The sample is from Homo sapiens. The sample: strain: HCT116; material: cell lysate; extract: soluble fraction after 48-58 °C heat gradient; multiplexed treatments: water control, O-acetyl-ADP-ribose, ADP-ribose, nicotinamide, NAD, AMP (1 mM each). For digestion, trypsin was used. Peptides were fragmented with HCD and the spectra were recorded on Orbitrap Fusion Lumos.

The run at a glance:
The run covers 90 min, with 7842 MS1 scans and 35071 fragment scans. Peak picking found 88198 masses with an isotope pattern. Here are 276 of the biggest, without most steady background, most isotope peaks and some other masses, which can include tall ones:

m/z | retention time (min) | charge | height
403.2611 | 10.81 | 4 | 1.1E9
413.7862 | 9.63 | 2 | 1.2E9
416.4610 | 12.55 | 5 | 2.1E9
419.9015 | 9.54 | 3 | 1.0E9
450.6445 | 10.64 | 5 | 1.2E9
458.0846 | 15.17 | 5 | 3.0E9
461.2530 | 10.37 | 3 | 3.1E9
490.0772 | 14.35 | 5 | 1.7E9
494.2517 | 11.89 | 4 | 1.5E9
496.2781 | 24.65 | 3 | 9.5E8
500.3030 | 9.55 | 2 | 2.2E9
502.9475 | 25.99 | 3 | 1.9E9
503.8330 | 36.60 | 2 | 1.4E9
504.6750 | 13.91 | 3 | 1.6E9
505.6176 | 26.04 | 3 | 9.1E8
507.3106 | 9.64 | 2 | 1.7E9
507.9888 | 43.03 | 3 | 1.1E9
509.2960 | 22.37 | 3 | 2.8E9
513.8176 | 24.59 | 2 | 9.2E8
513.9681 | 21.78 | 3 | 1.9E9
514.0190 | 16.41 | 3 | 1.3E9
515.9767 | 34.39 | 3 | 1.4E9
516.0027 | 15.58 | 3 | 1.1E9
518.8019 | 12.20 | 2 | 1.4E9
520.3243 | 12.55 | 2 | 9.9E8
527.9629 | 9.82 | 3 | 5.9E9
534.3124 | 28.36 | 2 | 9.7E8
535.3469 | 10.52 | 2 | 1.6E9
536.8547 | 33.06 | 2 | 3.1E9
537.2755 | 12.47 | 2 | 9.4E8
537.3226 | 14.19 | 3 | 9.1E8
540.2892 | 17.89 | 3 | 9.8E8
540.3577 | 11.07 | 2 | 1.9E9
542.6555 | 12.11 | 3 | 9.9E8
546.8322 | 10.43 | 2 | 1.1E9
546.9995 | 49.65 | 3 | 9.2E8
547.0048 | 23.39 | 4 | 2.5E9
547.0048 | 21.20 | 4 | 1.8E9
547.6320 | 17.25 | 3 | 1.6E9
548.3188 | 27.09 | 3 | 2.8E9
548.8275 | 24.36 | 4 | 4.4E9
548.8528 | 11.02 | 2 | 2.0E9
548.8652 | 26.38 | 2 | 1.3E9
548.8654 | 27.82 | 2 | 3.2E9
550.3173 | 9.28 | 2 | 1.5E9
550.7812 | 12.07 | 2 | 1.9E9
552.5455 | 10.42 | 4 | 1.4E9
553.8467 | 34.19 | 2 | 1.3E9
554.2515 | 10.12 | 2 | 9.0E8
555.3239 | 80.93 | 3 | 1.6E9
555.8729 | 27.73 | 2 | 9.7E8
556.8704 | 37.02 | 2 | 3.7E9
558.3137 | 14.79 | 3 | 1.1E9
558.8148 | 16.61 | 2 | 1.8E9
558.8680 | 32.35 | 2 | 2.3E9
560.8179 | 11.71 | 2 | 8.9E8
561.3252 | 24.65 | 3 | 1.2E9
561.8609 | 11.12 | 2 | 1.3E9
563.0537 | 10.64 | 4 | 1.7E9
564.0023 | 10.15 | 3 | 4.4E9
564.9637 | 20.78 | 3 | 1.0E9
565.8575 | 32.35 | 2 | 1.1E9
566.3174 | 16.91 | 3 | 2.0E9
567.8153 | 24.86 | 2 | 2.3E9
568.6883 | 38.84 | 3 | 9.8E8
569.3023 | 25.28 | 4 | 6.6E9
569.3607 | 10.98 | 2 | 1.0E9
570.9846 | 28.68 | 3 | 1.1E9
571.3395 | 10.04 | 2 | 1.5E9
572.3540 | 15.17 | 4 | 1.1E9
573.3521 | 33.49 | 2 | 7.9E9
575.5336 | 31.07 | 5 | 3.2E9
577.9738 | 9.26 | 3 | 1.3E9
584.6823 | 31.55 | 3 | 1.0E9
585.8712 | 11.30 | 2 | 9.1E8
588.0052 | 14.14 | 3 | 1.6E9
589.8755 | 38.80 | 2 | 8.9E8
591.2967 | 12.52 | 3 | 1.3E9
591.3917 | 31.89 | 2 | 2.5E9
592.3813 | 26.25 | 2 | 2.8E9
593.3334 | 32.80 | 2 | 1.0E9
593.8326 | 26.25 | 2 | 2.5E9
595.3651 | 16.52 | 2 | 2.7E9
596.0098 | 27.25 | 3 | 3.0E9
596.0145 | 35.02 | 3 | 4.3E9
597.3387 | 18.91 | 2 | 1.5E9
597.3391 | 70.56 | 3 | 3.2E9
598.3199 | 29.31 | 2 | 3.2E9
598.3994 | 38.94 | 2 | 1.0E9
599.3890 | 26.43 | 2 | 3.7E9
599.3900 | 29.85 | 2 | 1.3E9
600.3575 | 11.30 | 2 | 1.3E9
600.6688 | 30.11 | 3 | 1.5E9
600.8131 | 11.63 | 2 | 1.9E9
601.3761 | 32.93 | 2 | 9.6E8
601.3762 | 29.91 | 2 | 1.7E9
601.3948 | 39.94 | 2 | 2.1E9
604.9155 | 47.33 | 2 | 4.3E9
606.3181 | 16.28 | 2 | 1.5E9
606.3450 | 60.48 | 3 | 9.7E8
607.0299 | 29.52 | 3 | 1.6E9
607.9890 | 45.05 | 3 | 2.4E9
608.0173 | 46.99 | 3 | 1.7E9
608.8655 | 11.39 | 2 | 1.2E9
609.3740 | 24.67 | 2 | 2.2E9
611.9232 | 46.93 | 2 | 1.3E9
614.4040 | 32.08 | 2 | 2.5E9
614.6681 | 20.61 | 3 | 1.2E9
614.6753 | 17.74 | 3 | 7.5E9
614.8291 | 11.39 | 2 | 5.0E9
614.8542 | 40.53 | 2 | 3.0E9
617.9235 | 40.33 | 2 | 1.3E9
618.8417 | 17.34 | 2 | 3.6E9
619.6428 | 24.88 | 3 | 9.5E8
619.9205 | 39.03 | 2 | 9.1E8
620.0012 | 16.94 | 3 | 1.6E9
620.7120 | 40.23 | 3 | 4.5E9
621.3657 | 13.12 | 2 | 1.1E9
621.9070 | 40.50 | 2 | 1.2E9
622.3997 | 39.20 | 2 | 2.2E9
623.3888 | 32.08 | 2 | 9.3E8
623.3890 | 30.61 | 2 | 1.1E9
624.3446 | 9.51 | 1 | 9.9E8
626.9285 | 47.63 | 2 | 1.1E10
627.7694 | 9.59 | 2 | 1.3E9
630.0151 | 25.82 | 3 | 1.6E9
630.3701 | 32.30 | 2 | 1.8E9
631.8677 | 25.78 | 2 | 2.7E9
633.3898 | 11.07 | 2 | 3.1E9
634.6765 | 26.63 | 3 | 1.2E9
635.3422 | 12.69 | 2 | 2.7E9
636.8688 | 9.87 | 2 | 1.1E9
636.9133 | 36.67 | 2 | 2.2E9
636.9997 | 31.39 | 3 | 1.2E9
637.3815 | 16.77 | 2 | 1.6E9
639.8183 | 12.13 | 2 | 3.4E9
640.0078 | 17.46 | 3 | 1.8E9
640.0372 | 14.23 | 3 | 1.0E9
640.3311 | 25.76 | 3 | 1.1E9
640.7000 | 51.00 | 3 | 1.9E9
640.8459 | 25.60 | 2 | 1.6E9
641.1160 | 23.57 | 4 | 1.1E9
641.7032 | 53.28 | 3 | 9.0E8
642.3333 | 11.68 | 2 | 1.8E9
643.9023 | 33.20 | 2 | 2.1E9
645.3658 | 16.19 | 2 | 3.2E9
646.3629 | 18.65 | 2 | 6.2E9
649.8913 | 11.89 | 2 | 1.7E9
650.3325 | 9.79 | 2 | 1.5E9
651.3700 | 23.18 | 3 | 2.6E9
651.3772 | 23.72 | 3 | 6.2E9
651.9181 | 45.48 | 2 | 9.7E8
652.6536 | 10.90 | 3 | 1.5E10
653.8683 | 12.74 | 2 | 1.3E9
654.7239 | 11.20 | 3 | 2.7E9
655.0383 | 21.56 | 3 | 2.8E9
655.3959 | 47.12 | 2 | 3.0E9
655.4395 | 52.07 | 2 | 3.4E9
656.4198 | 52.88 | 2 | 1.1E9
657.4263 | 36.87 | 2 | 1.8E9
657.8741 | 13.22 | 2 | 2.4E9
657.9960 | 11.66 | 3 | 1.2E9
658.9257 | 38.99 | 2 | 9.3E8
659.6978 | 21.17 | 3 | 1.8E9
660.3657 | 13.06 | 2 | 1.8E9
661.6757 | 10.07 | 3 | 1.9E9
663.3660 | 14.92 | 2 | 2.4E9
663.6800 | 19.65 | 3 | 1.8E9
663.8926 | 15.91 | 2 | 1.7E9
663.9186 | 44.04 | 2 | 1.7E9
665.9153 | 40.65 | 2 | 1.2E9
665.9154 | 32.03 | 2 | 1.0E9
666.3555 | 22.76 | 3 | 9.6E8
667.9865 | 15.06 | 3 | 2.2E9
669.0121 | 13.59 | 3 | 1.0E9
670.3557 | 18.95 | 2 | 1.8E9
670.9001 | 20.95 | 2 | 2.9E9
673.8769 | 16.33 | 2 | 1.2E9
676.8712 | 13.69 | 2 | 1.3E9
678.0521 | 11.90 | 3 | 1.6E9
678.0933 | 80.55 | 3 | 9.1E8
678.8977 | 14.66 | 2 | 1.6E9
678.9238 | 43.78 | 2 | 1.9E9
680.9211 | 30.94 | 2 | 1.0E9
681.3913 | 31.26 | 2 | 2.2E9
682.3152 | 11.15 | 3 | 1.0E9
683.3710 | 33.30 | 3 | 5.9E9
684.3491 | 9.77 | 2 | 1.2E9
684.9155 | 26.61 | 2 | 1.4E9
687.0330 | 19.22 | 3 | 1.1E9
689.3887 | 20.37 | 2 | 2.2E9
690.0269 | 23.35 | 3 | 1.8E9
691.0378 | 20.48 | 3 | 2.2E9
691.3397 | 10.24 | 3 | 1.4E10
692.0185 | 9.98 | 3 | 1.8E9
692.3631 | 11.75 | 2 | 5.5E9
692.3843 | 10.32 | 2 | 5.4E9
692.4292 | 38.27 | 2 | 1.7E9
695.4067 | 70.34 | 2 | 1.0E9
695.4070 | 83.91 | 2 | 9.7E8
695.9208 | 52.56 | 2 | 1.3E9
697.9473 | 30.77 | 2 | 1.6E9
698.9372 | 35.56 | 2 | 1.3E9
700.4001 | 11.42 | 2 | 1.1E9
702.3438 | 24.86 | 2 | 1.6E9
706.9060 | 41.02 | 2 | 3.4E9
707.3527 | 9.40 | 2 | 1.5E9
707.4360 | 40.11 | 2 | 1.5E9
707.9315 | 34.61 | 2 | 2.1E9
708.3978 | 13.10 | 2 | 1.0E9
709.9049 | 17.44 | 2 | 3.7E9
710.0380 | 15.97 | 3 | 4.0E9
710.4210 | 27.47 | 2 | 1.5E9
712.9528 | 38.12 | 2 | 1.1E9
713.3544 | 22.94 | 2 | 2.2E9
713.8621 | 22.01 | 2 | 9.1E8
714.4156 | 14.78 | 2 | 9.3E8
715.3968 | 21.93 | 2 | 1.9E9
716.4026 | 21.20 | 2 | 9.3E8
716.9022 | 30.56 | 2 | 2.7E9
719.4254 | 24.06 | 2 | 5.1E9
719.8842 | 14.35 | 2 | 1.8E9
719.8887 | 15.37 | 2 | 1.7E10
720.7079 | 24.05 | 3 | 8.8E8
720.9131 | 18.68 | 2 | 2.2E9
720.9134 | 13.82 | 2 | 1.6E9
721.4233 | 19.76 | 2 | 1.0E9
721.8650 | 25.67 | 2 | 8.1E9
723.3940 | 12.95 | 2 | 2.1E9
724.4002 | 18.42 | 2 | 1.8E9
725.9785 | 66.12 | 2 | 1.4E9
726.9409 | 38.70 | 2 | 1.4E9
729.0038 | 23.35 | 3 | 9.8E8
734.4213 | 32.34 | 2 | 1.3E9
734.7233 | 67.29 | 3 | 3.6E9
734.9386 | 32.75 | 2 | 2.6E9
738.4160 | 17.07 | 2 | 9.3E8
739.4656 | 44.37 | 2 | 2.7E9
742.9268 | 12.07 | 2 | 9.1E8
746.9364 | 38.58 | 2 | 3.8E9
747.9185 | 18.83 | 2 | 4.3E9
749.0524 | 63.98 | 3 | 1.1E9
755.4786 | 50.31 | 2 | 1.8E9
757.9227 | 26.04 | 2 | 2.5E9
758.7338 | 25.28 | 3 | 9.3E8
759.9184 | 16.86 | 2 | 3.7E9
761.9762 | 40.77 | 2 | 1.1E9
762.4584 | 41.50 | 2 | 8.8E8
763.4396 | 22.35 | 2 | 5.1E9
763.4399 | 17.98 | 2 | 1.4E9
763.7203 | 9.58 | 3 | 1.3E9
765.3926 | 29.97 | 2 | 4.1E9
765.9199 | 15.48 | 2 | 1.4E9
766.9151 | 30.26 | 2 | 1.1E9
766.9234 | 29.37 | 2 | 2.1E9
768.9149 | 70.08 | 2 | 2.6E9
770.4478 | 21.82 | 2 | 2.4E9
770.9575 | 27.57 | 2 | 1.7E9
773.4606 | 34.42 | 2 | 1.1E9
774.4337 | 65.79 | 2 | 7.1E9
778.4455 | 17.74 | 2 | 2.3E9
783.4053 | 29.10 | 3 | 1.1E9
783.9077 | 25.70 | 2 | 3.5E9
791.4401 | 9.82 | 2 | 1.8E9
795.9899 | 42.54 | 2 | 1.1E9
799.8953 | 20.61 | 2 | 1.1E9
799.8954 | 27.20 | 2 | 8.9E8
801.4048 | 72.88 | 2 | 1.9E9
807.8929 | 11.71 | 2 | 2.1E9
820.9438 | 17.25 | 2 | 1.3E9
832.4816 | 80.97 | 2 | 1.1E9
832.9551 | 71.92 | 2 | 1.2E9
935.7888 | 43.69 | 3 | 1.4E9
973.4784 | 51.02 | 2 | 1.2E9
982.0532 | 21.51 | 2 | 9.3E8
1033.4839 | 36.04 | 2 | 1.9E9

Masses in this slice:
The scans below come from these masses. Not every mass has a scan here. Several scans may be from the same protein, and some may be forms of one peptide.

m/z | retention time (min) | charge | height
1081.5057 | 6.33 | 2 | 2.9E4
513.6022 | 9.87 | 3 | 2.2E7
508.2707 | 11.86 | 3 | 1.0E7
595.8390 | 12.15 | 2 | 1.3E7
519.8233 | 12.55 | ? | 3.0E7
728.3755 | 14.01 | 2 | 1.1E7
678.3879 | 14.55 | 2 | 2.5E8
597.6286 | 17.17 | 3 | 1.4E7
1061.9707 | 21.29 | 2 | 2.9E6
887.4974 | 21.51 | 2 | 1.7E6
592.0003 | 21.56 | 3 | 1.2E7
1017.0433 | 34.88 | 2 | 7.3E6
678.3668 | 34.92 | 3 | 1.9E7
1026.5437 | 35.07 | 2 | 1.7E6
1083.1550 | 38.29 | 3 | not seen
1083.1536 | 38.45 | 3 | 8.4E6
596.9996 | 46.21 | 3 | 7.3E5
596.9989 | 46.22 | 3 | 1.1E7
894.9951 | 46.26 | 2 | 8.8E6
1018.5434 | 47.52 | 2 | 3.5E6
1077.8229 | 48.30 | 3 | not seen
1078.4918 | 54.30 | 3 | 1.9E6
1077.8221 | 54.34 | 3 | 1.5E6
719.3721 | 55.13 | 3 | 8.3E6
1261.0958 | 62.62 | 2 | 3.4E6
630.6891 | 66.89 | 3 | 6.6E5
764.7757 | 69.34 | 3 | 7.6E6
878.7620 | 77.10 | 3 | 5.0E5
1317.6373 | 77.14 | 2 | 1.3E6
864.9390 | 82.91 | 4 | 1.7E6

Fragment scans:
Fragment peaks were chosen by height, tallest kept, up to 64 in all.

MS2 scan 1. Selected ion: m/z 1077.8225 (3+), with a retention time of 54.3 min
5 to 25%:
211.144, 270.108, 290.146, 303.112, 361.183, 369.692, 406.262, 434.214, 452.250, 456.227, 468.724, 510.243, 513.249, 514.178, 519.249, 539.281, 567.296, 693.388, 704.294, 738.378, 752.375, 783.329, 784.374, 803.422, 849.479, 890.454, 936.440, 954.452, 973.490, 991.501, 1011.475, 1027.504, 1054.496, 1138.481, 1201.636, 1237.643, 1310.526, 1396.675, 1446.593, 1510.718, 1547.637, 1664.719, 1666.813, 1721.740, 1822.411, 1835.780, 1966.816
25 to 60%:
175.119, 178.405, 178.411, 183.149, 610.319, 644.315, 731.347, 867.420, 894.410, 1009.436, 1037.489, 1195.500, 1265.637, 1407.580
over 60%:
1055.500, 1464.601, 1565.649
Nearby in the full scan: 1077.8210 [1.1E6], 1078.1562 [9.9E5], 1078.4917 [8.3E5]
Explained peaks: y1 at 175.119, y2 at 290.146, y3 at 361.183, y5 at 644.315, y6 at 731.347, y7 at 894.410, y8 at 1009.436, y9 at 1138.481, y10 at 1195.500, y11 at 1310.526, y12 at 1407.580, y12^2 at 704.294, y13 at 1464.601, y14 at 1565.649, y14^2 at 783.329, y15 at 1664.719, y16 at 1721.740, y17 at 1835.780, y18 at 1966.816, b1 at 452.250, b2 at 539.281, b3 at 610.319, b4 at 738.378, b5 at 867.420, b6 at 954.452, b7 at 1055.500, b9 at 1265.637, b10 at 1396.675, b11 at 1510.718, b13 at 1666.813, y13-18 at 1446.593, y14-18 at 1547.637, b5-64 at 803.422, b6-64 at 890.454, b6-18 at 936.440, b7-64 at 991.501, b7-18 at 1037.489, b9-64 at 1201.636, a7 at 1027.504, a9 at 1237.643, int. PI-28 at 183.149, int. PI at 211.144, int. GPD at 270.108, int. MNG at 303.112, int. PIMN at 456.227, int. PIMNG at 513.249, int. PDGED at 514.178
Candidate: (tmtpro)-M(ox)SAQESTPIMNGVTGPDGEDYSPWADR [confident, 99%]
Source protein: Isoform 5 of BAR/IMD domain-containing adapter protein 2 (BAIAP2, Q9UQB8-5) (or a close relative)

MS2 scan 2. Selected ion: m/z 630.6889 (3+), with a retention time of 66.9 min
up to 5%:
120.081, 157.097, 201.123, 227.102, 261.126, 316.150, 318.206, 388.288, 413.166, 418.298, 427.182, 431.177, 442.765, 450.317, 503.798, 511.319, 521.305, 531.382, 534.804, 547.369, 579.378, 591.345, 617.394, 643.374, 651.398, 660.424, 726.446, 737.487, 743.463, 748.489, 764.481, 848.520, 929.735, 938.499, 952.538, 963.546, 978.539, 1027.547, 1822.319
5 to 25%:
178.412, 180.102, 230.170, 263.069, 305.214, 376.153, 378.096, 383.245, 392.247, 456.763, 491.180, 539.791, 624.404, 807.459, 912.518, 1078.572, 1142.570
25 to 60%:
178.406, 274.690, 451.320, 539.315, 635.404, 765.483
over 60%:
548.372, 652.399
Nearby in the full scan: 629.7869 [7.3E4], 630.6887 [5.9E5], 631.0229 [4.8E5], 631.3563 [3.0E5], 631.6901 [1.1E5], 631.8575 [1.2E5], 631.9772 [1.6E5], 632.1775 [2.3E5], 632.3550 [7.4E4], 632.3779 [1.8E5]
Explained peaks: y1 at 451.320, y2 at 548.372, y2^2 at 274.690, y3 at 635.404, y3^2 at 318.206, y4 at 748.489, y6 at 978.539, b1 at 392.247, b2 at 539.315, b3 at 652.399, b4 at 765.483, b5 at 912.518, b6 at 1027.547, b7 at 1142.570, y3-18 at 617.394, b2-18 at 521.305, b5-64 at 848.520, b6-64 at 963.546, b7-64 at 1078.572, a2 at 511.319, a3 at 624.404, a4 at 737.487, int. LS at 201.123, int. LM(ox) at 261.126, int. M(ox)D at 263.069, int. DLS at 316.150, int. LM(ox)D at 376.153, int. M(ox)DD at 378.096, int. DDLS at 431.177, int. LM(ox)DD at 491.180, imm(F) at 120.081, intact tag at 305.214
Candidate: (tmtpro)-SFILM(ox)DDLSPK(tmtpro) [confident, 99%]
Source protein: PABIR family member 2 (PABIR2, Q7Z309)

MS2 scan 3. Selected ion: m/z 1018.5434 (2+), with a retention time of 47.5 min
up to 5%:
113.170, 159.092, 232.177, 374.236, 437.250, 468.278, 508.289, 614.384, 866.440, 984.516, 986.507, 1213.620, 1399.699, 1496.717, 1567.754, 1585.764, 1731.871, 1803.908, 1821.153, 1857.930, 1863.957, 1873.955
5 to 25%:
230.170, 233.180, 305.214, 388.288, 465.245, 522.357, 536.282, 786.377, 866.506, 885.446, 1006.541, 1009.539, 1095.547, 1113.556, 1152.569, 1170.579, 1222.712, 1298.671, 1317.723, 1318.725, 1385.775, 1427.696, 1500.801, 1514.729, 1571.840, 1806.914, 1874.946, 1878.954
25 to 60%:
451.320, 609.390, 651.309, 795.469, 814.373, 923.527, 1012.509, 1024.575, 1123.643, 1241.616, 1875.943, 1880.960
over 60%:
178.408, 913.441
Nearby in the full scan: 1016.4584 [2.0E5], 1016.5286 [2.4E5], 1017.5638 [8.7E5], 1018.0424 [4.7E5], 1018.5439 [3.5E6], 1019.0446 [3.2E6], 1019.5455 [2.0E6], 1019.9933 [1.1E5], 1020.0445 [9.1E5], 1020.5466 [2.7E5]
Explained peaks: y1 at 451.320, y2 at 522.357, y3 at 609.390, y4 at 795.469, y5 at 866.506, y6 at 923.527, y7 at 1024.575, y8 at 1123.643, y9 at 1222.712, y10 at 1385.775, y11 at 1500.801, y12 at 1571.840, b1 at 465.245, b2 at 536.282, b3 at 651.309, b4 at 814.373, b5 at 913.441, b6 at 1012.509, b7 at 1113.556, b8 at 1170.579, b9 at 1241.616, b10 at 1427.696, b11 at 1514.729, b12 at 1585.764, b7-18 at 1095.547, b8-18 at 1152.569, b11-18 at 1496.717, b12-18 at 1567.754, a1 at 437.250, a2 at 508.289, a4 at 786.377, a5 at 885.446, a6 at 984.516, a9 at 1213.620, a10 at 1399.699, precursor-18^2 at 1009.539, imm(W) at 159.092, intact tag at 305.214
Candidate: (tmtpro)-C(cam)ADYVVTGAWSAK(tmtpro) [confident, 99%]
Source protein: Phosphoserine aminotransferase (PSAT1, Q9Y617)

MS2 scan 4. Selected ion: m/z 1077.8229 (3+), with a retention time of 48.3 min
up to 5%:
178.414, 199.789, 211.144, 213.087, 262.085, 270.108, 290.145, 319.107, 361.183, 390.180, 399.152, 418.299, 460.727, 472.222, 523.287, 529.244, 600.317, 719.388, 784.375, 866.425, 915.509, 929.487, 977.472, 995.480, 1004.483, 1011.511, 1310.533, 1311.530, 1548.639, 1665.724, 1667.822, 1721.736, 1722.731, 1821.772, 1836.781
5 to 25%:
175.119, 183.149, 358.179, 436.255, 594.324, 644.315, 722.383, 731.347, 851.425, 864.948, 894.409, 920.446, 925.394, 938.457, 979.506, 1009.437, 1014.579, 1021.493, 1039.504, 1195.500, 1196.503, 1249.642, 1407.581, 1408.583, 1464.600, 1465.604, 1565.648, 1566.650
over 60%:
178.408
Same precursor as scan 1, but 6 min earlier. A modification may sit on another residue here, which would move the fragments between the two sites. The peaks in common include scan 1's y7, y8, y10, y11, y12, y13, y14 and y16.
Explained peaks: y1 at 175.119, y2 at 290.145, y3 at 361.183, y5 at 644.315, y6 at 731.347, y7 at 894.409, y8 at 1009.437, y10 at 1195.500, y11 at 1310.533, y12 at 1407.581, y13 at 1464.600, y14 at 1565.648, y16 at 1721.736, b1 at 436.255, b2 at 523.287, b3 at 594.324, b4 at 722.383, b5 at 851.425, b6 at 938.457, b7 at 1039.504, b9 at 1249.642, b6-18 at 920.446, b7-18 at 1021.493, a7 at 1011.511, int. PI-28 at 183.149, int. PI at 211.144, int. PD at 213.087, int. M(ox)N at 262.085, int. GPD at 270.108, int. M(ox)NG at 319.107, int. PIM(ox) at 358.179, int. PDGE at 399.152, int. PIM(ox)N at 472.222, int. PIM(ox)NG at 529.244, y10+i at 1196.503, y11+i at 1311.530, y12+i at 1408.583, y13+i at 1465.604, y14+i at 1566.650, y16+i at 1722.731
Candidate: (tmtpro)-MSAQESTPIM(ox)NGVTGPDGEDYSPWADR [confident, 99%]
Source protein: Isoform 5 of BAR/IMD domain-containing adapter protein 2 (BAIAP2, Q9UQB8-5) (or a close relative)

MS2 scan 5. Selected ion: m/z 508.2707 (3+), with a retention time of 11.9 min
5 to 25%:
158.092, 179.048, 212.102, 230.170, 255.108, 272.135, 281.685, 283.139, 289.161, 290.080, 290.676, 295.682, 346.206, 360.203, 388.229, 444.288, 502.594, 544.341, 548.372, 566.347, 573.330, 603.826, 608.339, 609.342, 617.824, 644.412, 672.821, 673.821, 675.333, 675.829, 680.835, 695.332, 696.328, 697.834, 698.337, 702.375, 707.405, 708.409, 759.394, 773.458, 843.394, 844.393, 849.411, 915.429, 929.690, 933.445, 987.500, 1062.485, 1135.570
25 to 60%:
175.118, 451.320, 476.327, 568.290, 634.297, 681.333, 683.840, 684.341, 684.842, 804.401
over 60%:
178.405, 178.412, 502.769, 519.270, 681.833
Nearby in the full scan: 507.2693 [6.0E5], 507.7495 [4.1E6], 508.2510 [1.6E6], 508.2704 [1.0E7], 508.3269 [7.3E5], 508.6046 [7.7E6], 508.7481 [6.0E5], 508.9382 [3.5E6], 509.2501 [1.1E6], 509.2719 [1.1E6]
Explained peaks: y1 at 175.118, y2 at 289.161, y3 at 388.229, y4 at 519.270, y5 at 634.297, y7 at 804.401, y8 at 933.445, y9 at 1062.485, b2^2 at 295.682, b3^2 at 360.203, b6^2 at 502.769, b7 at 1135.570, b7^2 at 568.290, b8^2 at 617.824, y1-17 at 158.092, y2-17 at 272.135, y8-18 at 915.429, b2-17 at 573.330, b3-17 at 702.375, b4-17 at 759.394, b6-17 at 987.500, precursor-17^3 at 502.594
Candidate: (tmtpro)-REEGLDMVNR [confident, 99%]
Source protein: a variant or close relative of PABIR family member 2 (PABIR2, Q7Z309)

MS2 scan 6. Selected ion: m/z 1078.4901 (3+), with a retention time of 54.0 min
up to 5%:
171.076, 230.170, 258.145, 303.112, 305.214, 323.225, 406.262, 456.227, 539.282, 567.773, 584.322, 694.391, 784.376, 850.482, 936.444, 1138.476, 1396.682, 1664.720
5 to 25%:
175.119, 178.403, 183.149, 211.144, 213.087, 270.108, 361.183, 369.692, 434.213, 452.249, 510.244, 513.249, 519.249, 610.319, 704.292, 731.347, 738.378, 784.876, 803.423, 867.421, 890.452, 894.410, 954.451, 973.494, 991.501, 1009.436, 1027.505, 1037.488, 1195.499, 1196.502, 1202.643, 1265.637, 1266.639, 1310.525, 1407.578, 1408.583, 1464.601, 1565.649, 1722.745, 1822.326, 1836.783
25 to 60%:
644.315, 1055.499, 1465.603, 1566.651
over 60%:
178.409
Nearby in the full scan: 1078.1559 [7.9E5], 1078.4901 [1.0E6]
Explained peaks: y1 at 175.119, y3 at 361.183, y5 at 644.315, y6 at 731.347, y7 at 894.410, y8 at 1009.436, y9 at 1138.476, y10 at 1195.499, y11 at 1310.525, y12 at 1407.578, y12^2 at 704.292, y13 at 1464.601, y14 at 1565.649, y15 at 1664.720, b1 at 452.249, b2 at 539.282, b3 at 610.319, b4 at 738.378, b5 at 867.421, b6 at 954.451, b7 at 1055.499, b9 at 1265.637, b10 at 1396.682, b5-64 at 803.423, b6-64 at 890.452, b6-18 at 936.444, b7-64 at 991.501, b7-18 at 1037.488, a7 at 1027.505, int. PI-28 at 183.149, int. PI at 211.144, int. PD at 213.087, int. GVT at 258.145, int. GPD at 270.108, int. MNG at 303.112, int. PIMN at 456.227, int. PIMNG at 513.249, intact tag at 305.214, y10+i at 1196.502, b9+i at 1266.639, y12+i at 1408.583, y13+i at 1465.603, y14+i at 1566.651
Candidate: (tmtpro)-M(ox)SAQESTPIMNGVTGPDGEDYSPWADR as its M+2 isotope [probable, 90%] / (tmtpro)-M(ox)SAQESTPIMN(deam)GVTGPDGEDYSPWADR as its M+1 isotope [unlikely, 10%]
The extra dalton could be deamidation or an isotope peak.
Source protein: Isoform 5 of BAR/IMD domain-containing adapter protein 2 (BAIAP2, Q9UQB8-5) (or a close relative)

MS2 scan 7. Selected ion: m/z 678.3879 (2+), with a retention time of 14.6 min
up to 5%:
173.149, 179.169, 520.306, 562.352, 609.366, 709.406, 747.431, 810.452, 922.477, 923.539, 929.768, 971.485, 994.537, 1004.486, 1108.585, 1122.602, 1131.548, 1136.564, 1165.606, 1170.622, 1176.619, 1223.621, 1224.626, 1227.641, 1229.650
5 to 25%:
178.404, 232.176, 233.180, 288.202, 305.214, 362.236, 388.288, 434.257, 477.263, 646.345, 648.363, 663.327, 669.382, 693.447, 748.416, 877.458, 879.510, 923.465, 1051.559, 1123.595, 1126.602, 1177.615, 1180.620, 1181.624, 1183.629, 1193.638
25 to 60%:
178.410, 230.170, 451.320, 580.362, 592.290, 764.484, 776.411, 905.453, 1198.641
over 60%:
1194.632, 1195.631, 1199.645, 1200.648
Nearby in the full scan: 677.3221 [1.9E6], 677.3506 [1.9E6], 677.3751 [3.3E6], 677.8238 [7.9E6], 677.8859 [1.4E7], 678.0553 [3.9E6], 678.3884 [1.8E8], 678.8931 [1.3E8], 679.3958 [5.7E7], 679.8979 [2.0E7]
Explained peaks: y1 at 451.320, y2 at 580.362, y3 at 693.447, y4 at 764.484, y5 at 879.510, y6 at 994.537, b1 at 362.236, b2 at 477.263, b3 at 592.290, b4 at 663.327, b5 at 776.411, b6 at 905.453, y2-18 at 562.352, a5 at 748.416, a6 at 877.458, precursor-18^2 at 669.382, intact tag at 305.214
Candidate: (tmtpro)-GDDALEK(tmtpro) [confident, 99%]
Source protein: Phosphoserine aminotransferase (PSAT1, Q9Y617)

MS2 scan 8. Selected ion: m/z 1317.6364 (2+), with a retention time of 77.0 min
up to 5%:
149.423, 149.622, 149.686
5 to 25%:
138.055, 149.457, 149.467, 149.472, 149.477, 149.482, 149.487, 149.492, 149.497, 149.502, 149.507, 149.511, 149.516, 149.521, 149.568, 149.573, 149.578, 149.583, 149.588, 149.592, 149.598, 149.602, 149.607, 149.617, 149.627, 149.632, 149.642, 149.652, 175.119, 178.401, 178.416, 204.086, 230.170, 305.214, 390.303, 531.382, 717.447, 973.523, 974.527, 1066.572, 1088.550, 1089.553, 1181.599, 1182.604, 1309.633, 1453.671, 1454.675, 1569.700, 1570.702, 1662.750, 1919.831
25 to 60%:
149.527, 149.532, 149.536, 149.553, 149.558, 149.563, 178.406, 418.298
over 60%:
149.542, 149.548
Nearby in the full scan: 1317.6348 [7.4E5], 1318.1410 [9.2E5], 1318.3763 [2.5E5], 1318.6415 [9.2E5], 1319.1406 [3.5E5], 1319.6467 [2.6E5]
Explained peaks: y1 at 175.119, y9 at 973.523, y10 at 1088.550, y13 at 1453.671, b1 at 418.298, b2 at 531.382, b4 at 717.447, b7 at 1066.572, b8 at 1181.599, a1 at 390.303, intact tag at 305.214, y9+i at 974.527, b8+i at 1182.604
Candidate: (tmtpro)-LIGESFDDYSDDVC(cam)GAVVNVR [probable, 90%]
Source protein: Eukaryotic translation initiation factor 4E (EIF4E, P06730)

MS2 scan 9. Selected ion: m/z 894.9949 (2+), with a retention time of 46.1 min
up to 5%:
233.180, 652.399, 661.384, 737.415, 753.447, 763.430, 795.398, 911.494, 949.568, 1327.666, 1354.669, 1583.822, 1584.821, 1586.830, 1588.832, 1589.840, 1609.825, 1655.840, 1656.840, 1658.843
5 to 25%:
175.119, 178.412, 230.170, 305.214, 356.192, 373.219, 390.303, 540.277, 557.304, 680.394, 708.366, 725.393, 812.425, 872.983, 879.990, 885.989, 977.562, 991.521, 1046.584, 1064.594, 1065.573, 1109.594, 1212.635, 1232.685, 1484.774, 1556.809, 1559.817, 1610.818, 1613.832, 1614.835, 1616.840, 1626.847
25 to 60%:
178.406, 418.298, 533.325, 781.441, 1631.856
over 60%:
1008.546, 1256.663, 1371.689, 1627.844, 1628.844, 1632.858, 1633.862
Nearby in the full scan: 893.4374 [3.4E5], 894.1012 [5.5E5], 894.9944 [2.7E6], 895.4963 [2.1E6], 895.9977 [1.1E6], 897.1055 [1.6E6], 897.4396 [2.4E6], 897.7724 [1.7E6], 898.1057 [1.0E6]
Explained peaks: y1 at 175.119, y3 at 373.219, y5 at 557.304, y7 at 725.393, y8 at 812.425, y9 at 911.494, y10 at 1008.546, y11 at 1109.594, y12 at 1256.663, y13 at 1371.689, b1 at 418.298, b2 at 533.325, b3 at 680.394, b4 at 781.441, b6 at 977.562, b7 at 1064.594, b9 at 1232.685, y3-17 at 356.192, y5-17 at 540.277, y7-17 at 708.366, y8-17 at 795.398, y10-17 at 991.521, y13-17 at 1354.669, b4-18 at 763.430, b7-18 at 1046.584, a1 at 390.303, a3 at 652.399, a4 at 753.447, a6 at 949.568, precursor-18^2 at 885.989, intact tag at 305.214
Candidate: (tmtpro)-IDFTPVSPAPSPTR [confident, 99%]
Source protein: PABIR family member 2 (PABIR2, Q7Z309)

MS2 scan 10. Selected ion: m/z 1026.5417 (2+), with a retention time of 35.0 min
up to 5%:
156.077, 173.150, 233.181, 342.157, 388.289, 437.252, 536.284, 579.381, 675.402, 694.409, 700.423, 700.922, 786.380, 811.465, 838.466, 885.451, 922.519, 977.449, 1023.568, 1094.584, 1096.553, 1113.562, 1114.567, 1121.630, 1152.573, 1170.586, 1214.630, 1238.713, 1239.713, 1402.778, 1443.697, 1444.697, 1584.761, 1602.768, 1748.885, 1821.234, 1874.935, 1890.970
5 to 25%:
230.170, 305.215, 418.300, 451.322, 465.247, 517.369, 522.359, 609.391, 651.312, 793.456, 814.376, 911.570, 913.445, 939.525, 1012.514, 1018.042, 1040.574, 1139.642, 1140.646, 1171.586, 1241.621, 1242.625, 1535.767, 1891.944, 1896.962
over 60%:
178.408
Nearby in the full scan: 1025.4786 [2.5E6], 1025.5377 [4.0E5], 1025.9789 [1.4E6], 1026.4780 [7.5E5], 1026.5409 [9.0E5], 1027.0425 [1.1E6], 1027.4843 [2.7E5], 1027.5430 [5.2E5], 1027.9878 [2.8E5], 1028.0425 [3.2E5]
Compared with scan 3, this peptide measures about 16.00 Da heavier. Recurring here: that scan's b5, b6, b7, b8, b9, y1, y2 and y3. Moved by the same mass: that scan's b10 to 1443.697, y4 to 811.465, y6 to 939.525, y7 to 1040.574, y8 to 1139.642.
Explained peaks: y1 at 451.322, y2 at 522.359, y3 at 609.391, y4 at 811.465, y6 at 939.525, y7 at 1040.574, y8 at 1139.642, y9 at 1238.713, b1 at 465.247, b2 at 536.284, b3 at 651.312, b4 at 814.376, b5 at 913.445, b6 at 1012.514, b7 at 1113.562, b8 at 1170.586, b9 at 1241.621, b10 at 1443.697, y4-18 at 793.456, y8-18 at 1121.630, b8-18 at 1152.573, a1 at 437.252, a4 at 786.380, a5 at 885.451, intact tag at 305.215, y8+i at 1140.646, y9+i at 1239.713, b9+i at 1242.625, b10+i at 1444.697
Candidate: (tmtpro)-C(cam)ADYVVTGAW(ox)SAK(tmtpro) [probable, 90%]
Source protein: Phosphoserine aminotransferase (PSAT1, Q9Y617)

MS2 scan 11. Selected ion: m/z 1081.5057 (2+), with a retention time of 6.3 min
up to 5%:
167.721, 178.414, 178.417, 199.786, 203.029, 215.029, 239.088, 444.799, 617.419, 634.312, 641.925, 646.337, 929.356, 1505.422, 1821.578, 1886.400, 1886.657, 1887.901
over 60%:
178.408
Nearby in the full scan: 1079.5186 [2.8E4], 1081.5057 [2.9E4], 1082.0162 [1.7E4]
Explained peaks: -
Candidate: no confident match

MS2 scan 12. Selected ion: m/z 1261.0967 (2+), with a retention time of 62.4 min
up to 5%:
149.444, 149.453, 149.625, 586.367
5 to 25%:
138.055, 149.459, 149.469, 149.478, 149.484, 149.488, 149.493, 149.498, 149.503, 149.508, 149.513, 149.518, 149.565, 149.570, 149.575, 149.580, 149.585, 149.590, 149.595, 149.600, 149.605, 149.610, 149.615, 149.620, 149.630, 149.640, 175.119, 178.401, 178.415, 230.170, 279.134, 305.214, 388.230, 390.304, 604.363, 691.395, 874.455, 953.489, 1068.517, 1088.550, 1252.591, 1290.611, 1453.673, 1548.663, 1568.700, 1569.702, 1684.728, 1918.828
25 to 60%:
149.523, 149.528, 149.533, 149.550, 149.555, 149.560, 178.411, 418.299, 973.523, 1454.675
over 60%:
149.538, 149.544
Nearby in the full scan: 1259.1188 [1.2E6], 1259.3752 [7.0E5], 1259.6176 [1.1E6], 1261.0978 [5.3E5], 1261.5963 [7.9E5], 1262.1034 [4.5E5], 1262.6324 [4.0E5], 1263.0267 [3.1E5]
Compared with scan 8, this peptide measures about 113.08 Da lighter. The peaks in common include scan 8's b1, y1, y9, y10 and y13. Moved by the same mass: scan 8's b4 to 604.363 (b3 here), b7 to 953.489 (b6 here), b8 to 1068.517 (b7 here).
Explained peaks: y1 at 175.119, y3 at 388.230, y5 at 586.367, y8 at 874.455, y9 at 973.523, y10 at 1088.550, y12 at 1290.611, y13 at 1453.673, y14 at 1568.700, b1 at 418.299, b3 at 604.363, b4 at 691.395, b6 at 953.489, b7 at 1068.517, b11 at 1548.663, a1 at 390.304, precursor-17^2 at 1252.591, intact tag at 305.214, y13+i at 1454.675, y14+i at 1569.702
Candidate: (tmtpro)-IGESFDDYSDDVC(cam)GAVVNVR [confident, 99%]
Source protein: Eukaryotic translation initiation factor 4E (EIF4E, P06730)

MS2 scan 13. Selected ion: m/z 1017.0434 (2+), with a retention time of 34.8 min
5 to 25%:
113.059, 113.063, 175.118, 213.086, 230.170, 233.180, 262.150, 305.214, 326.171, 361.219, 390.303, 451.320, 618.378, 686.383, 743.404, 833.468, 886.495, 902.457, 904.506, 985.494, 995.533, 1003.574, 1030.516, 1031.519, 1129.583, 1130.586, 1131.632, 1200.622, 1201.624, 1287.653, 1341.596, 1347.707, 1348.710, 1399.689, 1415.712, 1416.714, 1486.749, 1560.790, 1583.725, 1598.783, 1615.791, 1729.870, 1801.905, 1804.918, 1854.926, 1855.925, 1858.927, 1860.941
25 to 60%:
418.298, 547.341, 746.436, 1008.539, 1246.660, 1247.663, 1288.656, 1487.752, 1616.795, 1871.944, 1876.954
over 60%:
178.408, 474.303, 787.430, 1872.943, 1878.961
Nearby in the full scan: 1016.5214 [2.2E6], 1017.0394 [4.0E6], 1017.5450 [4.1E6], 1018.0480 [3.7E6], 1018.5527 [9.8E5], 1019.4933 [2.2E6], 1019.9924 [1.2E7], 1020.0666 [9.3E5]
Explained peaks: y1 at 175.118, y2 at 262.150, y3 at 361.219, y4 at 474.303, y6 at 686.383, y7 at 787.430, y8 at 902.457, y9 at 1030.516, y10 at 1129.583, y11 at 1200.622, y12 at 1287.653, y13 at 1415.712, y14 at 1486.749, y15 at 1615.791, b1 at 418.298, b2 at 547.341, b3 at 618.378, b4 at 746.436, b5 at 833.468, b6 at 904.506, b7 at 1003.574, b8 at 1131.632, b9 at 1246.660, b10 at 1347.707, b6-18 at 886.495, a1 at 390.303, precursor-17^2 at 1008.539, int. PD at 213.086, int. PDI at 326.171, intact tag at 305.214, y9+i at 1031.519, y10+i at 1130.586, y11+i at 1201.624, b9+i at 1247.663
Candidate: (tmtpro)-LEAQSAVQDTPDIVSR [confident, 99%]
Source protein: Phosphofurin acidic cluster sorting protein 2 (PACS2, Q86VP3)

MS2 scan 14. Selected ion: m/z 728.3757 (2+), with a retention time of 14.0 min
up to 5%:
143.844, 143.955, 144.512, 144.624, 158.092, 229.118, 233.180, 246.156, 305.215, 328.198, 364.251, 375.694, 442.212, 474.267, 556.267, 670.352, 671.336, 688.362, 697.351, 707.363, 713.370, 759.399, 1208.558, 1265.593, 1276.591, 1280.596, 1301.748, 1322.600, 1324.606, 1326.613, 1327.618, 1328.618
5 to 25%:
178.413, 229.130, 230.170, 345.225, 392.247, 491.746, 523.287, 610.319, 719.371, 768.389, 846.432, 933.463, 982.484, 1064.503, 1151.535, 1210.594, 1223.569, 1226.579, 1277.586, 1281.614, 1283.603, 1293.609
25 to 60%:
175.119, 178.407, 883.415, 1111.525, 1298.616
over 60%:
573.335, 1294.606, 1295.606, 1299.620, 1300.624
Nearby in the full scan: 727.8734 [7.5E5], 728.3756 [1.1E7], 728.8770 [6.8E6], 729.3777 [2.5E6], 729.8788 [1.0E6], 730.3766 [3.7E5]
Explained peaks: y1 at 175.119, y2 at 246.156, y3 at 345.225, y4 at 474.267, y5 at 573.335, y6 at 688.362, y7 at 759.399, y8 at 846.432, y9 at 933.463, y10 at 1064.503, b1 at 392.247, b2 at 523.287, b3 at 610.319, b4 at 697.351, b5 at 768.389, b6 at 883.415, b7 at 982.484, b8 at 1111.525, b9 at 1210.594, y1-17 at 158.092, y2-17 at 229.130, y3-17 at 328.198, y6-18 at 670.352, y6-17 at 671.336, a1 at 364.251, precursor-18^2 at 719.371, intact tag at 305.215
Candidate: (tmtpro)-SMSSADVEVAR [confident, 99%]
Source protein: Isoform 5 of BAR/IMD domain-containing adapter protein 2 (BAIAP2, Q9UQB8-5)

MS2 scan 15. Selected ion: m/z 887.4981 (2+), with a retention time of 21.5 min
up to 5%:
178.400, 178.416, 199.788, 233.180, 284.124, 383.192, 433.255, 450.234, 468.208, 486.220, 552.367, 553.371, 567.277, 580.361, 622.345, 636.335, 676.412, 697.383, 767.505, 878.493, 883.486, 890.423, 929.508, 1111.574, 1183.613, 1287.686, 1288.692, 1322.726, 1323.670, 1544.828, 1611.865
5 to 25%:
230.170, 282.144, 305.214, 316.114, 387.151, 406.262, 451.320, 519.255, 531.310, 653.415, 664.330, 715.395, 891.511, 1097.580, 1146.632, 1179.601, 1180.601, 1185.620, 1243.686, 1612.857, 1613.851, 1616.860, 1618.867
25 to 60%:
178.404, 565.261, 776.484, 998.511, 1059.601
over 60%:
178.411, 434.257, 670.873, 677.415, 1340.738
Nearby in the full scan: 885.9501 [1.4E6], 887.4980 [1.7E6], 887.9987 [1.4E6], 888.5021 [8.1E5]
Explained peaks: y1 at 451.320, y2 at 580.361, y3 at 677.415, y4 at 776.484, y5 at 891.511, y7 at 1059.601, y8 at 1146.632, y9 at 1243.686, y9^2 at 622.345, y10 at 1340.738, y10^2 at 670.873, b1 at 434.257, b2 at 531.310, b4 at 715.395, b6 at 883.486, b7 at 998.511, b8 at 1097.580, b10 at 1323.670, y10-18 at 1322.726, b4-18 at 697.383, a1 at 406.262, precursor-18^2 at 878.493, int. PPS at 282.144, int. PAD at 284.124, int. PADV at 383.192, int. PPSPA at 450.234, int. PSPAD at 468.208, int. PPSPAD at 565.261, int. PSPADV at 567.277, intact tag at 305.214
Candidate: (tmtpro)-EPPSPADVPEK(tmtpro) [confident, 99%]
Source protein: Phosphofurin acidic cluster sorting protein 2 (PACS2, Q86VP3)

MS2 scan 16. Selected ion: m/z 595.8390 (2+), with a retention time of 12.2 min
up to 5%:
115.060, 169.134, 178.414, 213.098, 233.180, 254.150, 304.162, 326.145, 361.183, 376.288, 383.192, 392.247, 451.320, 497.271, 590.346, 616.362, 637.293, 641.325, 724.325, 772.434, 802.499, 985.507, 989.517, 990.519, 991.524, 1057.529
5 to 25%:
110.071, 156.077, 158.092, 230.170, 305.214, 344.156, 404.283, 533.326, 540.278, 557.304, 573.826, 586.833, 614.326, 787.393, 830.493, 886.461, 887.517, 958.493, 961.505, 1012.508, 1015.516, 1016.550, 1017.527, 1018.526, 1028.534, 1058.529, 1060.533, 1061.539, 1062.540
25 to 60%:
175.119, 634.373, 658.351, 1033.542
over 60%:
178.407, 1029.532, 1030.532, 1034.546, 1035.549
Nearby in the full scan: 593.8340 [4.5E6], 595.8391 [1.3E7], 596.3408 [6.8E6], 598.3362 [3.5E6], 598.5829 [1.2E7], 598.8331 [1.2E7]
Explained peaks: y1 at 175.119, y2 at 304.162, y3 at 361.183, y5 at 557.304, y6 at 658.351, y7 at 787.393, b1 at 404.283, b2 at 533.326, b3 at 634.373, b5 at 830.493, b6 at 887.517, b7 at 1016.550, y1-17 at 158.092, y3-17 at 344.156, y5-17 at 540.278, y6-17 at 641.325, b3-18 at 616.362, a1 at 376.288, a5 at 802.499, precursor-18^2 at 586.833, int. PVG at 254.150, int. PVGE at 383.192, intact tag at 305.214
Candidate: (tmtpro)-VETPVGER [confident, 99%]
Source protein: Pleckstrin homology domain-containing family O member 2 (PLEKHO2, Q8TD55)

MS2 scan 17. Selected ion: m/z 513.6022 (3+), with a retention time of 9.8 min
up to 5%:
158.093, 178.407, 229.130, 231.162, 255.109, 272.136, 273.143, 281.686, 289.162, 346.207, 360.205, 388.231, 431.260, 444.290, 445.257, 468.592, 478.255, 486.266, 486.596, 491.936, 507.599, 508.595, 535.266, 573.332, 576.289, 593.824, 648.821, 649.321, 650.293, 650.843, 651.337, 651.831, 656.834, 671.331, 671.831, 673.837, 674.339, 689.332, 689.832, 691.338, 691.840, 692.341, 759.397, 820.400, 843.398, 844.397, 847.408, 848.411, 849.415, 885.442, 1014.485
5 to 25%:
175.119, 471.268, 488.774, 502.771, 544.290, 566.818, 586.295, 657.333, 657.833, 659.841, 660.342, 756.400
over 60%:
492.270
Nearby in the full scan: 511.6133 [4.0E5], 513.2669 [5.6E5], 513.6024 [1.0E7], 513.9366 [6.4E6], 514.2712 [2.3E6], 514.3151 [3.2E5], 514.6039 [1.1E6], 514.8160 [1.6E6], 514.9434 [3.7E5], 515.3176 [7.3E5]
Relative to scan 5, the neutral mass is about 15.99 Da heavier. Shared peaks include scan 5's b3^2, b6^2, y1, y2 and y3. Shifted by that mass, divided by the ion's charge: that scan's b7^2 to 576.289, y4 to 535.266, y5 to 650.293, y7 to 820.400.
Explained peaks: y1 at 175.119, y2 at 289.162, y3 at 388.231, y4 at 535.266, y5 at 650.293, y7 at 820.400, b1^2 at 231.162, b3^2 at 360.205, b5^2 at 445.257, b6^2 at 502.771, b7^2 at 576.289, y1-17 at 158.093, y2-17 at 272.136, y4-64 at 471.268, y5-64 at 586.295, y7-64 at 756.400, y8-64 at 885.442, y9-64 at 1014.485, b2-17 at 573.332, b4-17 at 759.397, b9-18^2 at 673.837, precursor-64^3 at 492.270, precursor-18^3 at 507.599, b9-18^2+i at 674.339
Candidate: (tmtpro)-REEGLDM(ox)VNR [confident, 99%]
Source protein: a variant or close relative of PABIR family member 2 (PABIR2, Q7Z309)

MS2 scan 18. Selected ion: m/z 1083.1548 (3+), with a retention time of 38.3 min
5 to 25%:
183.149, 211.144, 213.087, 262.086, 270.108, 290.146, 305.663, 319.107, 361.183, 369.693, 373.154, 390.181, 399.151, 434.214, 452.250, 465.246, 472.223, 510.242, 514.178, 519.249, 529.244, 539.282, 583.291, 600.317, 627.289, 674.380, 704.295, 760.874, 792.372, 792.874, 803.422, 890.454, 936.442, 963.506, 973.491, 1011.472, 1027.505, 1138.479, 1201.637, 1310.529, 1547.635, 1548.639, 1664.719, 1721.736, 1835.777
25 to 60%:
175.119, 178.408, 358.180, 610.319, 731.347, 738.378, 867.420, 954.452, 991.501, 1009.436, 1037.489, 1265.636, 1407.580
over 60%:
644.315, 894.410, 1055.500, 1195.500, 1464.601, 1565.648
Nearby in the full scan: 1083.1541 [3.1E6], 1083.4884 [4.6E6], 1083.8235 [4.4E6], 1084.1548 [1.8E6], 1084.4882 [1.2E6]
Against scan 4, the neutral mass is about 16.00 Da heavier. Shared peaks include that scan's y7, y8, y10, y11, y12, y13, y14 and y16. Shifted by that mass: that scan's b1 to 452.250, b2 to 539.282, b3 to 610.319, b4 to 738.378, b5 to 867.420.
Explained peaks: y1 at 175.119, y2 at 290.146, y3 at 361.183, y5 at 644.315, y6 at 731.347, y7 at 894.410, y8 at 1009.436, y9 at 1138.479, y10 at 1195.500, y11 at 1310.529, y12 at 1407.580, y12^2 at 704.295, y13 at 1464.601, y14 at 1565.648, y15 at 1664.719, y16 at 1721.736, y17 at 1835.777, b1 at 452.250, b2 at 539.282, b3 at 610.319, b4 at 738.378, b5 at 867.420, b6 at 954.452, b7 at 1055.500, b9 at 1265.636, y5-17 at 627.289, y14-18 at 1547.635, b4-64 at 674.380, b5-64 at 803.422, b6-64 at 890.454, b6-18 at 936.442, b7-64 at 991.501, b7-18 at 1037.489, b9-64 at 1201.637, a7 at 1027.505, int. PI-28 at 183.149, int. PI at 211.144, int. PD at 213.087, int. M(ox)N at 262.086, int. GPD at 270.108, int. M(ox)NG at 319.107, int. PIM(ox) at 358.180, int. PDGE at 399.151, int. PIM(ox)N at 472.223, int. PDGED at 514.178, int. PIM(ox)NG at 529.244, y14-18+i at 1548.639
Candidate: (tmtpro)-M(ox)SAQESTPIM(ox)NGVTGPDGEDYSPWADR [confident, 99%]
Source protein: Isoform 5 of BAR/IMD domain-containing adapter protein 2 (BAIAP2, Q9UQB8-5) (or a close relative)

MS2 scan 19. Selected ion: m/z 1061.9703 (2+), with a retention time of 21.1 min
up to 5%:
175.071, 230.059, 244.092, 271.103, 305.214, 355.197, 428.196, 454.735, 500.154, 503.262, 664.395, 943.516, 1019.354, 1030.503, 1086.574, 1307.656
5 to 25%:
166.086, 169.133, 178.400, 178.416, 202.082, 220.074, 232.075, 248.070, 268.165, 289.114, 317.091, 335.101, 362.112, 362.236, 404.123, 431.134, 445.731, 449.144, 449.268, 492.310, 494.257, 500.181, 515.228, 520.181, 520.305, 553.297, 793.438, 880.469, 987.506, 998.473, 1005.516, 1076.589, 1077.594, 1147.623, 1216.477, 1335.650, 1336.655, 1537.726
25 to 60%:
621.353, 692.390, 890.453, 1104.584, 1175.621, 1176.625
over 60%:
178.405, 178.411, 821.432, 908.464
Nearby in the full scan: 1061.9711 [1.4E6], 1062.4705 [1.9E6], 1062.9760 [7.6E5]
Explained peaks: y1 at 166.086, y4 at 500.181, y9 at 1019.354, b1 at 362.236, b2 at 449.268, b3 at 520.305, b4 at 621.353, b5 at 692.390, b6 at 821.432, b7 at 908.464, b8 at 1005.516, b9 at 1104.584, b10 at 1175.621, b11 at 1335.650, b7-18 at 890.453, b8-18 at 987.506, b9-18 at 1086.574, a3 at 492.310, a5 at 664.395, a6 at 793.438, a7 at 880.469, a9 at 1076.589, a10 at 1147.623, a11 at 1307.656, int. SS at 175.071, int. SN at 202.082, int. C(cam)S-28 at 220.074, int. C(cam)S-18 at 230.059, int. AC(cam) at 232.075, int. C(cam)S at 248.070, int. PVA at 268.165, int. SNS-18 at 271.103, int. SNS at 289.114, int. SC(cam)S-18 at 317.091, int. SC(cam)S at 335.101, int. SPVA at 355.197, int. C(cam)SN at 362.112, int. PVAC(cam) at 428.196, int. C(cam)SNS at 449.144, int. PVAC(cam)S at 515.228, intact tag at 305.214, a9+i at 1077.594, b10+i at 1176.625, b11+i at 1336.655
Candidate: (tmtpro)-GSATAESPVAC(cam)SNSC(cam)SSF [confident, 99%]
Source protein: PABIR family member 2 (PABIR2, Q7Z309)

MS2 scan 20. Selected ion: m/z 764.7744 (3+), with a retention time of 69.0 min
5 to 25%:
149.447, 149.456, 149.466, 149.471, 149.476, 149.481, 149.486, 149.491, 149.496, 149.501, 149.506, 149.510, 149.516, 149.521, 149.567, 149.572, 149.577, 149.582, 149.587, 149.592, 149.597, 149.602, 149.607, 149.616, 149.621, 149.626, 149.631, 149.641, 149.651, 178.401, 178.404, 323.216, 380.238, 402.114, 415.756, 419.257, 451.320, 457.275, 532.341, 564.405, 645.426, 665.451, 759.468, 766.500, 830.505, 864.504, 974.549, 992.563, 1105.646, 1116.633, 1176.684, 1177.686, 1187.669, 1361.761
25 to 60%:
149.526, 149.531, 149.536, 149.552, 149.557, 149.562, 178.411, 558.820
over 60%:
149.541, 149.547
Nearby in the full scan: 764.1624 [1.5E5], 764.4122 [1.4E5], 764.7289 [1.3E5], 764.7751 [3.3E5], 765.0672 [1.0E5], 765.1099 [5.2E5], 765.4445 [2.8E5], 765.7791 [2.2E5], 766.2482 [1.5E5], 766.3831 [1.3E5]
Explained peaks: y8 at 864.504, y9 at 992.563, y10 at 1105.646, y11 at 1176.684, y13 at 1361.761, b1 at 419.257, b2 at 532.341, b3 at 645.426, b4 at 759.468, b5 at 830.505, b8 at 1116.633, b9 at 1187.669, y9-18 at 974.549, y11+i at 1177.686
Candidate: (tmtpro)-NLINATNAALQTPLHVAAR [probable, 90%]
Source protein: Serine/threonine-protein phosphatase 6 regulatory ankyrin repeat subunit A (ANKRD28, O15084)

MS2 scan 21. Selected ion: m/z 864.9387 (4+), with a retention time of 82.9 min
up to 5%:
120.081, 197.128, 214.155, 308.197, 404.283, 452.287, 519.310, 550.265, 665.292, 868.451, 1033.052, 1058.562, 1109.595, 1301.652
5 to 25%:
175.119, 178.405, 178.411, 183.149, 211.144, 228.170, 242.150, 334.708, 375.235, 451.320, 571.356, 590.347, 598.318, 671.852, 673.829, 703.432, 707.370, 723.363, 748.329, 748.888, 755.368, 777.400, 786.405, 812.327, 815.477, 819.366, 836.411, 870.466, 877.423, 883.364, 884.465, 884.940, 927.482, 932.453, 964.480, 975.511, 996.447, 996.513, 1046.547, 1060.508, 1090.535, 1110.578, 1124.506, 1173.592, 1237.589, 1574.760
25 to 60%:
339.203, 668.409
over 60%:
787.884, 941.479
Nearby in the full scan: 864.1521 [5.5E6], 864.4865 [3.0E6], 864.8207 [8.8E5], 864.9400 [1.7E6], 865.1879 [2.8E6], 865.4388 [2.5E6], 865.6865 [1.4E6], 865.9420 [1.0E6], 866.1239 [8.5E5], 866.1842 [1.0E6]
Explained peaks: y1 at 175.119, y4 at 550.265, y5 at 665.292, y6 at 812.327, y7 at 883.364, y8 at 996.447, y9 at 1124.506, y10 at 1237.589, b1 at 404.283, b2 at 519.310, b5 at 877.423, b9^2 at 673.829, b10^2 at 723.363, b11 at 1574.760, b11^2 at 787.884, b12^2 at 836.411, b13^2 at 884.940, b14^2 at 941.479, b16^2 at 1046.547, b17^2 at 1110.578, y6-64 at 748.329, y7-64 at 819.366, y8-64 at 932.453, y9-64 at 1060.508, y10-64 at 1173.592, y11-64 at 1301.652, y15-18^2 at 884.465, int. PL-28 at 183.149, int. PL at 211.144, int. LQ-28 at 214.155, int. LQ at 242.150, int. PPL at 308.197, int. PLQ at 339.203, int. LPLQ at 452.287
Candidate: (tmtpro)-VDENDTRPDVEPPLPLQIQIAM(ox)DVM(ox)ER [confident, 99%]
Source protein: TELO2-interacting protein 1 homolog (TTI1, O43156)

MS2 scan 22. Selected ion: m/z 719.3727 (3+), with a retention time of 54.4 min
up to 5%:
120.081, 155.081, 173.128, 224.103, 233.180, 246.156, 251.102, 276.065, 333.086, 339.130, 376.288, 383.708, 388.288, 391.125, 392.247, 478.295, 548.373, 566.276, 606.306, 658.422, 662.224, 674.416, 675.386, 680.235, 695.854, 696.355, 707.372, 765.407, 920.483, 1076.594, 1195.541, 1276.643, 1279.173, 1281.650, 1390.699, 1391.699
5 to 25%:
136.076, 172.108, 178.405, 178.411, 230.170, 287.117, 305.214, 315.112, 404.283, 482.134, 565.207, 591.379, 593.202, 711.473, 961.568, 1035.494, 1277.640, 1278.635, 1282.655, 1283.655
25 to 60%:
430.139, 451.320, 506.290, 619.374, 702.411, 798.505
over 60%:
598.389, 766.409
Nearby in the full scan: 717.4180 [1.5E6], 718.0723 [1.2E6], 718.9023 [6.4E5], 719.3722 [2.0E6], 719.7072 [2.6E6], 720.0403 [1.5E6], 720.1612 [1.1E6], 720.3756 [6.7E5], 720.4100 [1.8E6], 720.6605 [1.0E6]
Explained peaks: y1 at 451.320, y2 at 598.389, y3 at 711.473, y4 at 798.505, y5 at 961.568, y6 at 1076.594, y9 at 1390.699, y9^2 at 695.854, b1 at 392.247, b2 at 506.290, b3 at 619.374, b4 at 766.409, b6 at 920.483, b8 at 1195.541, b4-64 at 702.411, a2 at 478.295, a3 at 591.379, int. PG at 155.081, int. YS at 251.102, int. C(cam)D at 276.065, int. PGC(cam) at 315.112, int. GC(cam)D at 333.086, int. PGC(cam)D at 430.139, int. PGC(cam)DY at 593.202, int. PGC(cam)DYS at 680.235, imm(F) at 120.081, imm(Y) at 136.076, intact tag at 305.214, y9^2+i at 696.355, y9+i at 1391.699
Candidate: (tmtpro)-SNLM(ox)PGC(cam)DYSLFK(tmtpro) [confident, 99%]
Source protein: Eukaryotic translation initiation factor 4E (EIF4E, P06730)

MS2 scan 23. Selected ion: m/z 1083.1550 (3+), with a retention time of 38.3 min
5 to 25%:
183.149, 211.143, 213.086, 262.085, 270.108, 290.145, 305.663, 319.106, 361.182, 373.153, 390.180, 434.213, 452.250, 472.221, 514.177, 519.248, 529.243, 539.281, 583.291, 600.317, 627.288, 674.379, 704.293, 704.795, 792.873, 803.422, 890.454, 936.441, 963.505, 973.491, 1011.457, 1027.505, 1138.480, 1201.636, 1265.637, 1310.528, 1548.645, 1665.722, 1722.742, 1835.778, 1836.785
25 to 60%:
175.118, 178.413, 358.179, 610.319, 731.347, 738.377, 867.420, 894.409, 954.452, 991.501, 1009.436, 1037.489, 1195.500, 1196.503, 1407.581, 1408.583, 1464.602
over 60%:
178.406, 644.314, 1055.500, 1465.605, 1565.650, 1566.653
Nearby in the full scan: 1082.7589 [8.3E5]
Same precursor as scan 18 and at about the same time. Recurring here: scan 18's y9, y10, y11, y12, y12^2, y13, y14 and y17.
Explained peaks: y1 at 175.118, y2 at 290.145, y3 at 361.182, y5 at 644.314, y6 at 731.347, y7 at 894.409, y8 at 1009.436, y9 at 1138.480, y10 at 1195.500, y11 at 1310.528, y12 at 1407.581, y12^2 at 704.293, y13 at 1464.602, y14 at 1565.650, y17 at 1835.778, b1 at 452.250, b2 at 539.281, b3 at 610.319, b4 at 738.377, b5 at 867.420, b6 at 954.452, b7 at 1055.500, b9 at 1265.637, y5-17 at 627.288, b4-64 at 674.379, b5-64 at 803.422, b6-64 at 890.454, b6-18 at 936.441, b7-64 at 991.501, b7-18 at 1037.489, b9-64 at 1201.636, a7 at 1027.505, int. PI-28 at 183.149, int. PI at 211.143, int. PD at 213.086, int. M(ox)N at 262.085, int. GPD at 270.108, int. M(ox)NG at 319.106, int. PIM(ox) at 358.179, int. WAD at 373.153, int. PIM(ox)N at 472.221, int. PDGED at 514.177, int. PIM(ox)NG at 529.243, y12^2+i at 704.795, y10+i at 1196.503, y12+i at 1408.583, y13+i at 1465.605, y14+i at 1566.653, y17+i at 1836.785
Candidate: (tmtpro)-M(ox)SAQESTPIM(ox)NGVTGPDGEDYSPWADR [confident, 99%]
Source protein: Isoform 5 of BAR/IMD domain-containing adapter protein 2 (BAIAP2, Q9UQB8-5) (or a close relative)

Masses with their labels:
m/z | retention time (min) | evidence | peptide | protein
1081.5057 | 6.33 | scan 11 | unlabelled | -
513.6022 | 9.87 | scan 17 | (tmtpro)-REEGLDM(ox)VNR | a variant or close relative of PABIR2
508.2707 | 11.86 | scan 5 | (tmtpro)-REEGLDMVNR | a variant or close relative of PABIR2
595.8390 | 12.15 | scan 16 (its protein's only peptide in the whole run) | (tmtpro)-VETPVGER | PLEKHO2 (rests on one peptide)
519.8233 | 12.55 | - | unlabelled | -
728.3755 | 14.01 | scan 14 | (tmtpro)-SMSSADVEVAR | BAIAP2
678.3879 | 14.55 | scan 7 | (tmtpro)-GDDALEK(tmtpro) | PSAT1
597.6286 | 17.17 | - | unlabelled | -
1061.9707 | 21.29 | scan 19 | (tmtpro)-GSATAESPVAC(cam)SNSC(cam)SSF | PABIR2
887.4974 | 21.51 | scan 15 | (tmtpro)-EPPSPADVPEK(tmtpro) | PACS2
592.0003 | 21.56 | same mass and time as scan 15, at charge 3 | (tmtpro)-EPPSPADVPEK(tmtpro) | PACS2
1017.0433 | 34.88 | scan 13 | (tmtpro)-LEAQSAVQDTPDIVSR | PACS2
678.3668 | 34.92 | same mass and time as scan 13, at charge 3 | (tmtpro)-LEAQSAVQDTPDIVSR | PACS2
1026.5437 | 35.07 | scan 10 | (tmtpro)-C(cam)ADYVVTGAW(ox)SAK(tmtpro) | PSAT1
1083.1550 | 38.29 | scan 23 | (tmtpro)-M(ox)SAQESTPIM(ox)NGVTGPDGEDYSPWADR | BAIAP2 (or a close relative)
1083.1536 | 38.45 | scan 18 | (tmtpro)-M(ox)SAQESTPIM(ox)NGVTGPDGEDYSPWADR | BAIAP2 (or a close relative)
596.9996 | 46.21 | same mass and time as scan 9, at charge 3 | (tmtpro)-IDFTPVSPAPSPTR | PABIR2
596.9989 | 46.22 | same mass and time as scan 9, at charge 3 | (tmtpro)-IDFTPVSPAPSPTR | PABIR2
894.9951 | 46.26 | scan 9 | (tmtpro)-IDFTPVSPAPSPTR | PABIR2
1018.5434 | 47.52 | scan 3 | (tmtpro)-C(cam)ADYVVTGAWSAK(tmtpro) | PSAT1
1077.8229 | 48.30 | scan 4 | (tmtpro)-MSAQESTPIM(ox)NGVTGPDGEDYSPWADR | BAIAP2 (or a close relative)
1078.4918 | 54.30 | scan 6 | (tmtpro)-M(ox)SAQESTPIMNGVTGPDGEDYSPWADR as its M+2 isotope | BAIAP2 (or a close relative)
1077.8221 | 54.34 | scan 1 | (tmtpro)-M(ox)SAQESTPIMNGVTGPDGEDYSPWADR | BAIAP2 (or a close relative)
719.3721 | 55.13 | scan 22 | (tmtpro)-SNLM(ox)PGC(cam)DYSLFK(tmtpro) | EIF4E
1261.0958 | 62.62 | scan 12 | (tmtpro)-IGESFDDYSDDVC(cam)GAVVNVR | EIF4E
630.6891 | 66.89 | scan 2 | (tmtpro)-SFILM(ox)DDLSPK(tmtpro) | PABIR2
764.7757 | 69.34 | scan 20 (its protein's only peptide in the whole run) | (tmtpro)-NLINATNAALQTPLHVAAR | ANKRD28 (rests on one peptide)
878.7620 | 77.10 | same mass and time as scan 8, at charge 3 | (tmtpro)-LIGESFDDYSDDVC(cam)GAVVNVR | EIF4E
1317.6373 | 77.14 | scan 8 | (tmtpro)-LIGESFDDYSDDVC(cam)GAVVNVR | EIF4E
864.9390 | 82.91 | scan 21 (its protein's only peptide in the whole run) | (tmtpro)-VDENDTRPDVEPPLPLQIQIAM(ox)DVM(ox)ER | TTI1 (rests on one peptide)

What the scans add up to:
- Scans 1, 4, 6, 14, 18 and 23: 2 peptides of Isoform 5 of BAR/IMD domain-containing adapter protein 2 (BAIAP2, Q9UQB8-5). These scans cover residues 290-316 and 509-519 of its 520 residues. 1 of the peptides could also come from a close relative.
- Scans 2, 5, 9, 17 and 19: 4 peptides of PABIR family member 2 (PABIR2, Q7Z309) or of its close relatives.
- Scans 3, 7 and 10: 2 peptides of Phosphoserine aminotransferase (PSAT1, Q9Y617). These scans cover residues 98-110 and 312-318 of its 370 residues.
- Scans 8, 12 and 22: 3 peptides of Eukaryotic translation initiation factor 4E (EIF4E, P06730). These scans cover residues 83-95 and 137-157 of its 217 residues.
- Scans 13 and 15: 2 peptides of Phosphofurin acidic cluster sorting protein 2 (PACS2, Q86VP3). These scans cover residues 346-356 and 621-636 of its 889 residues.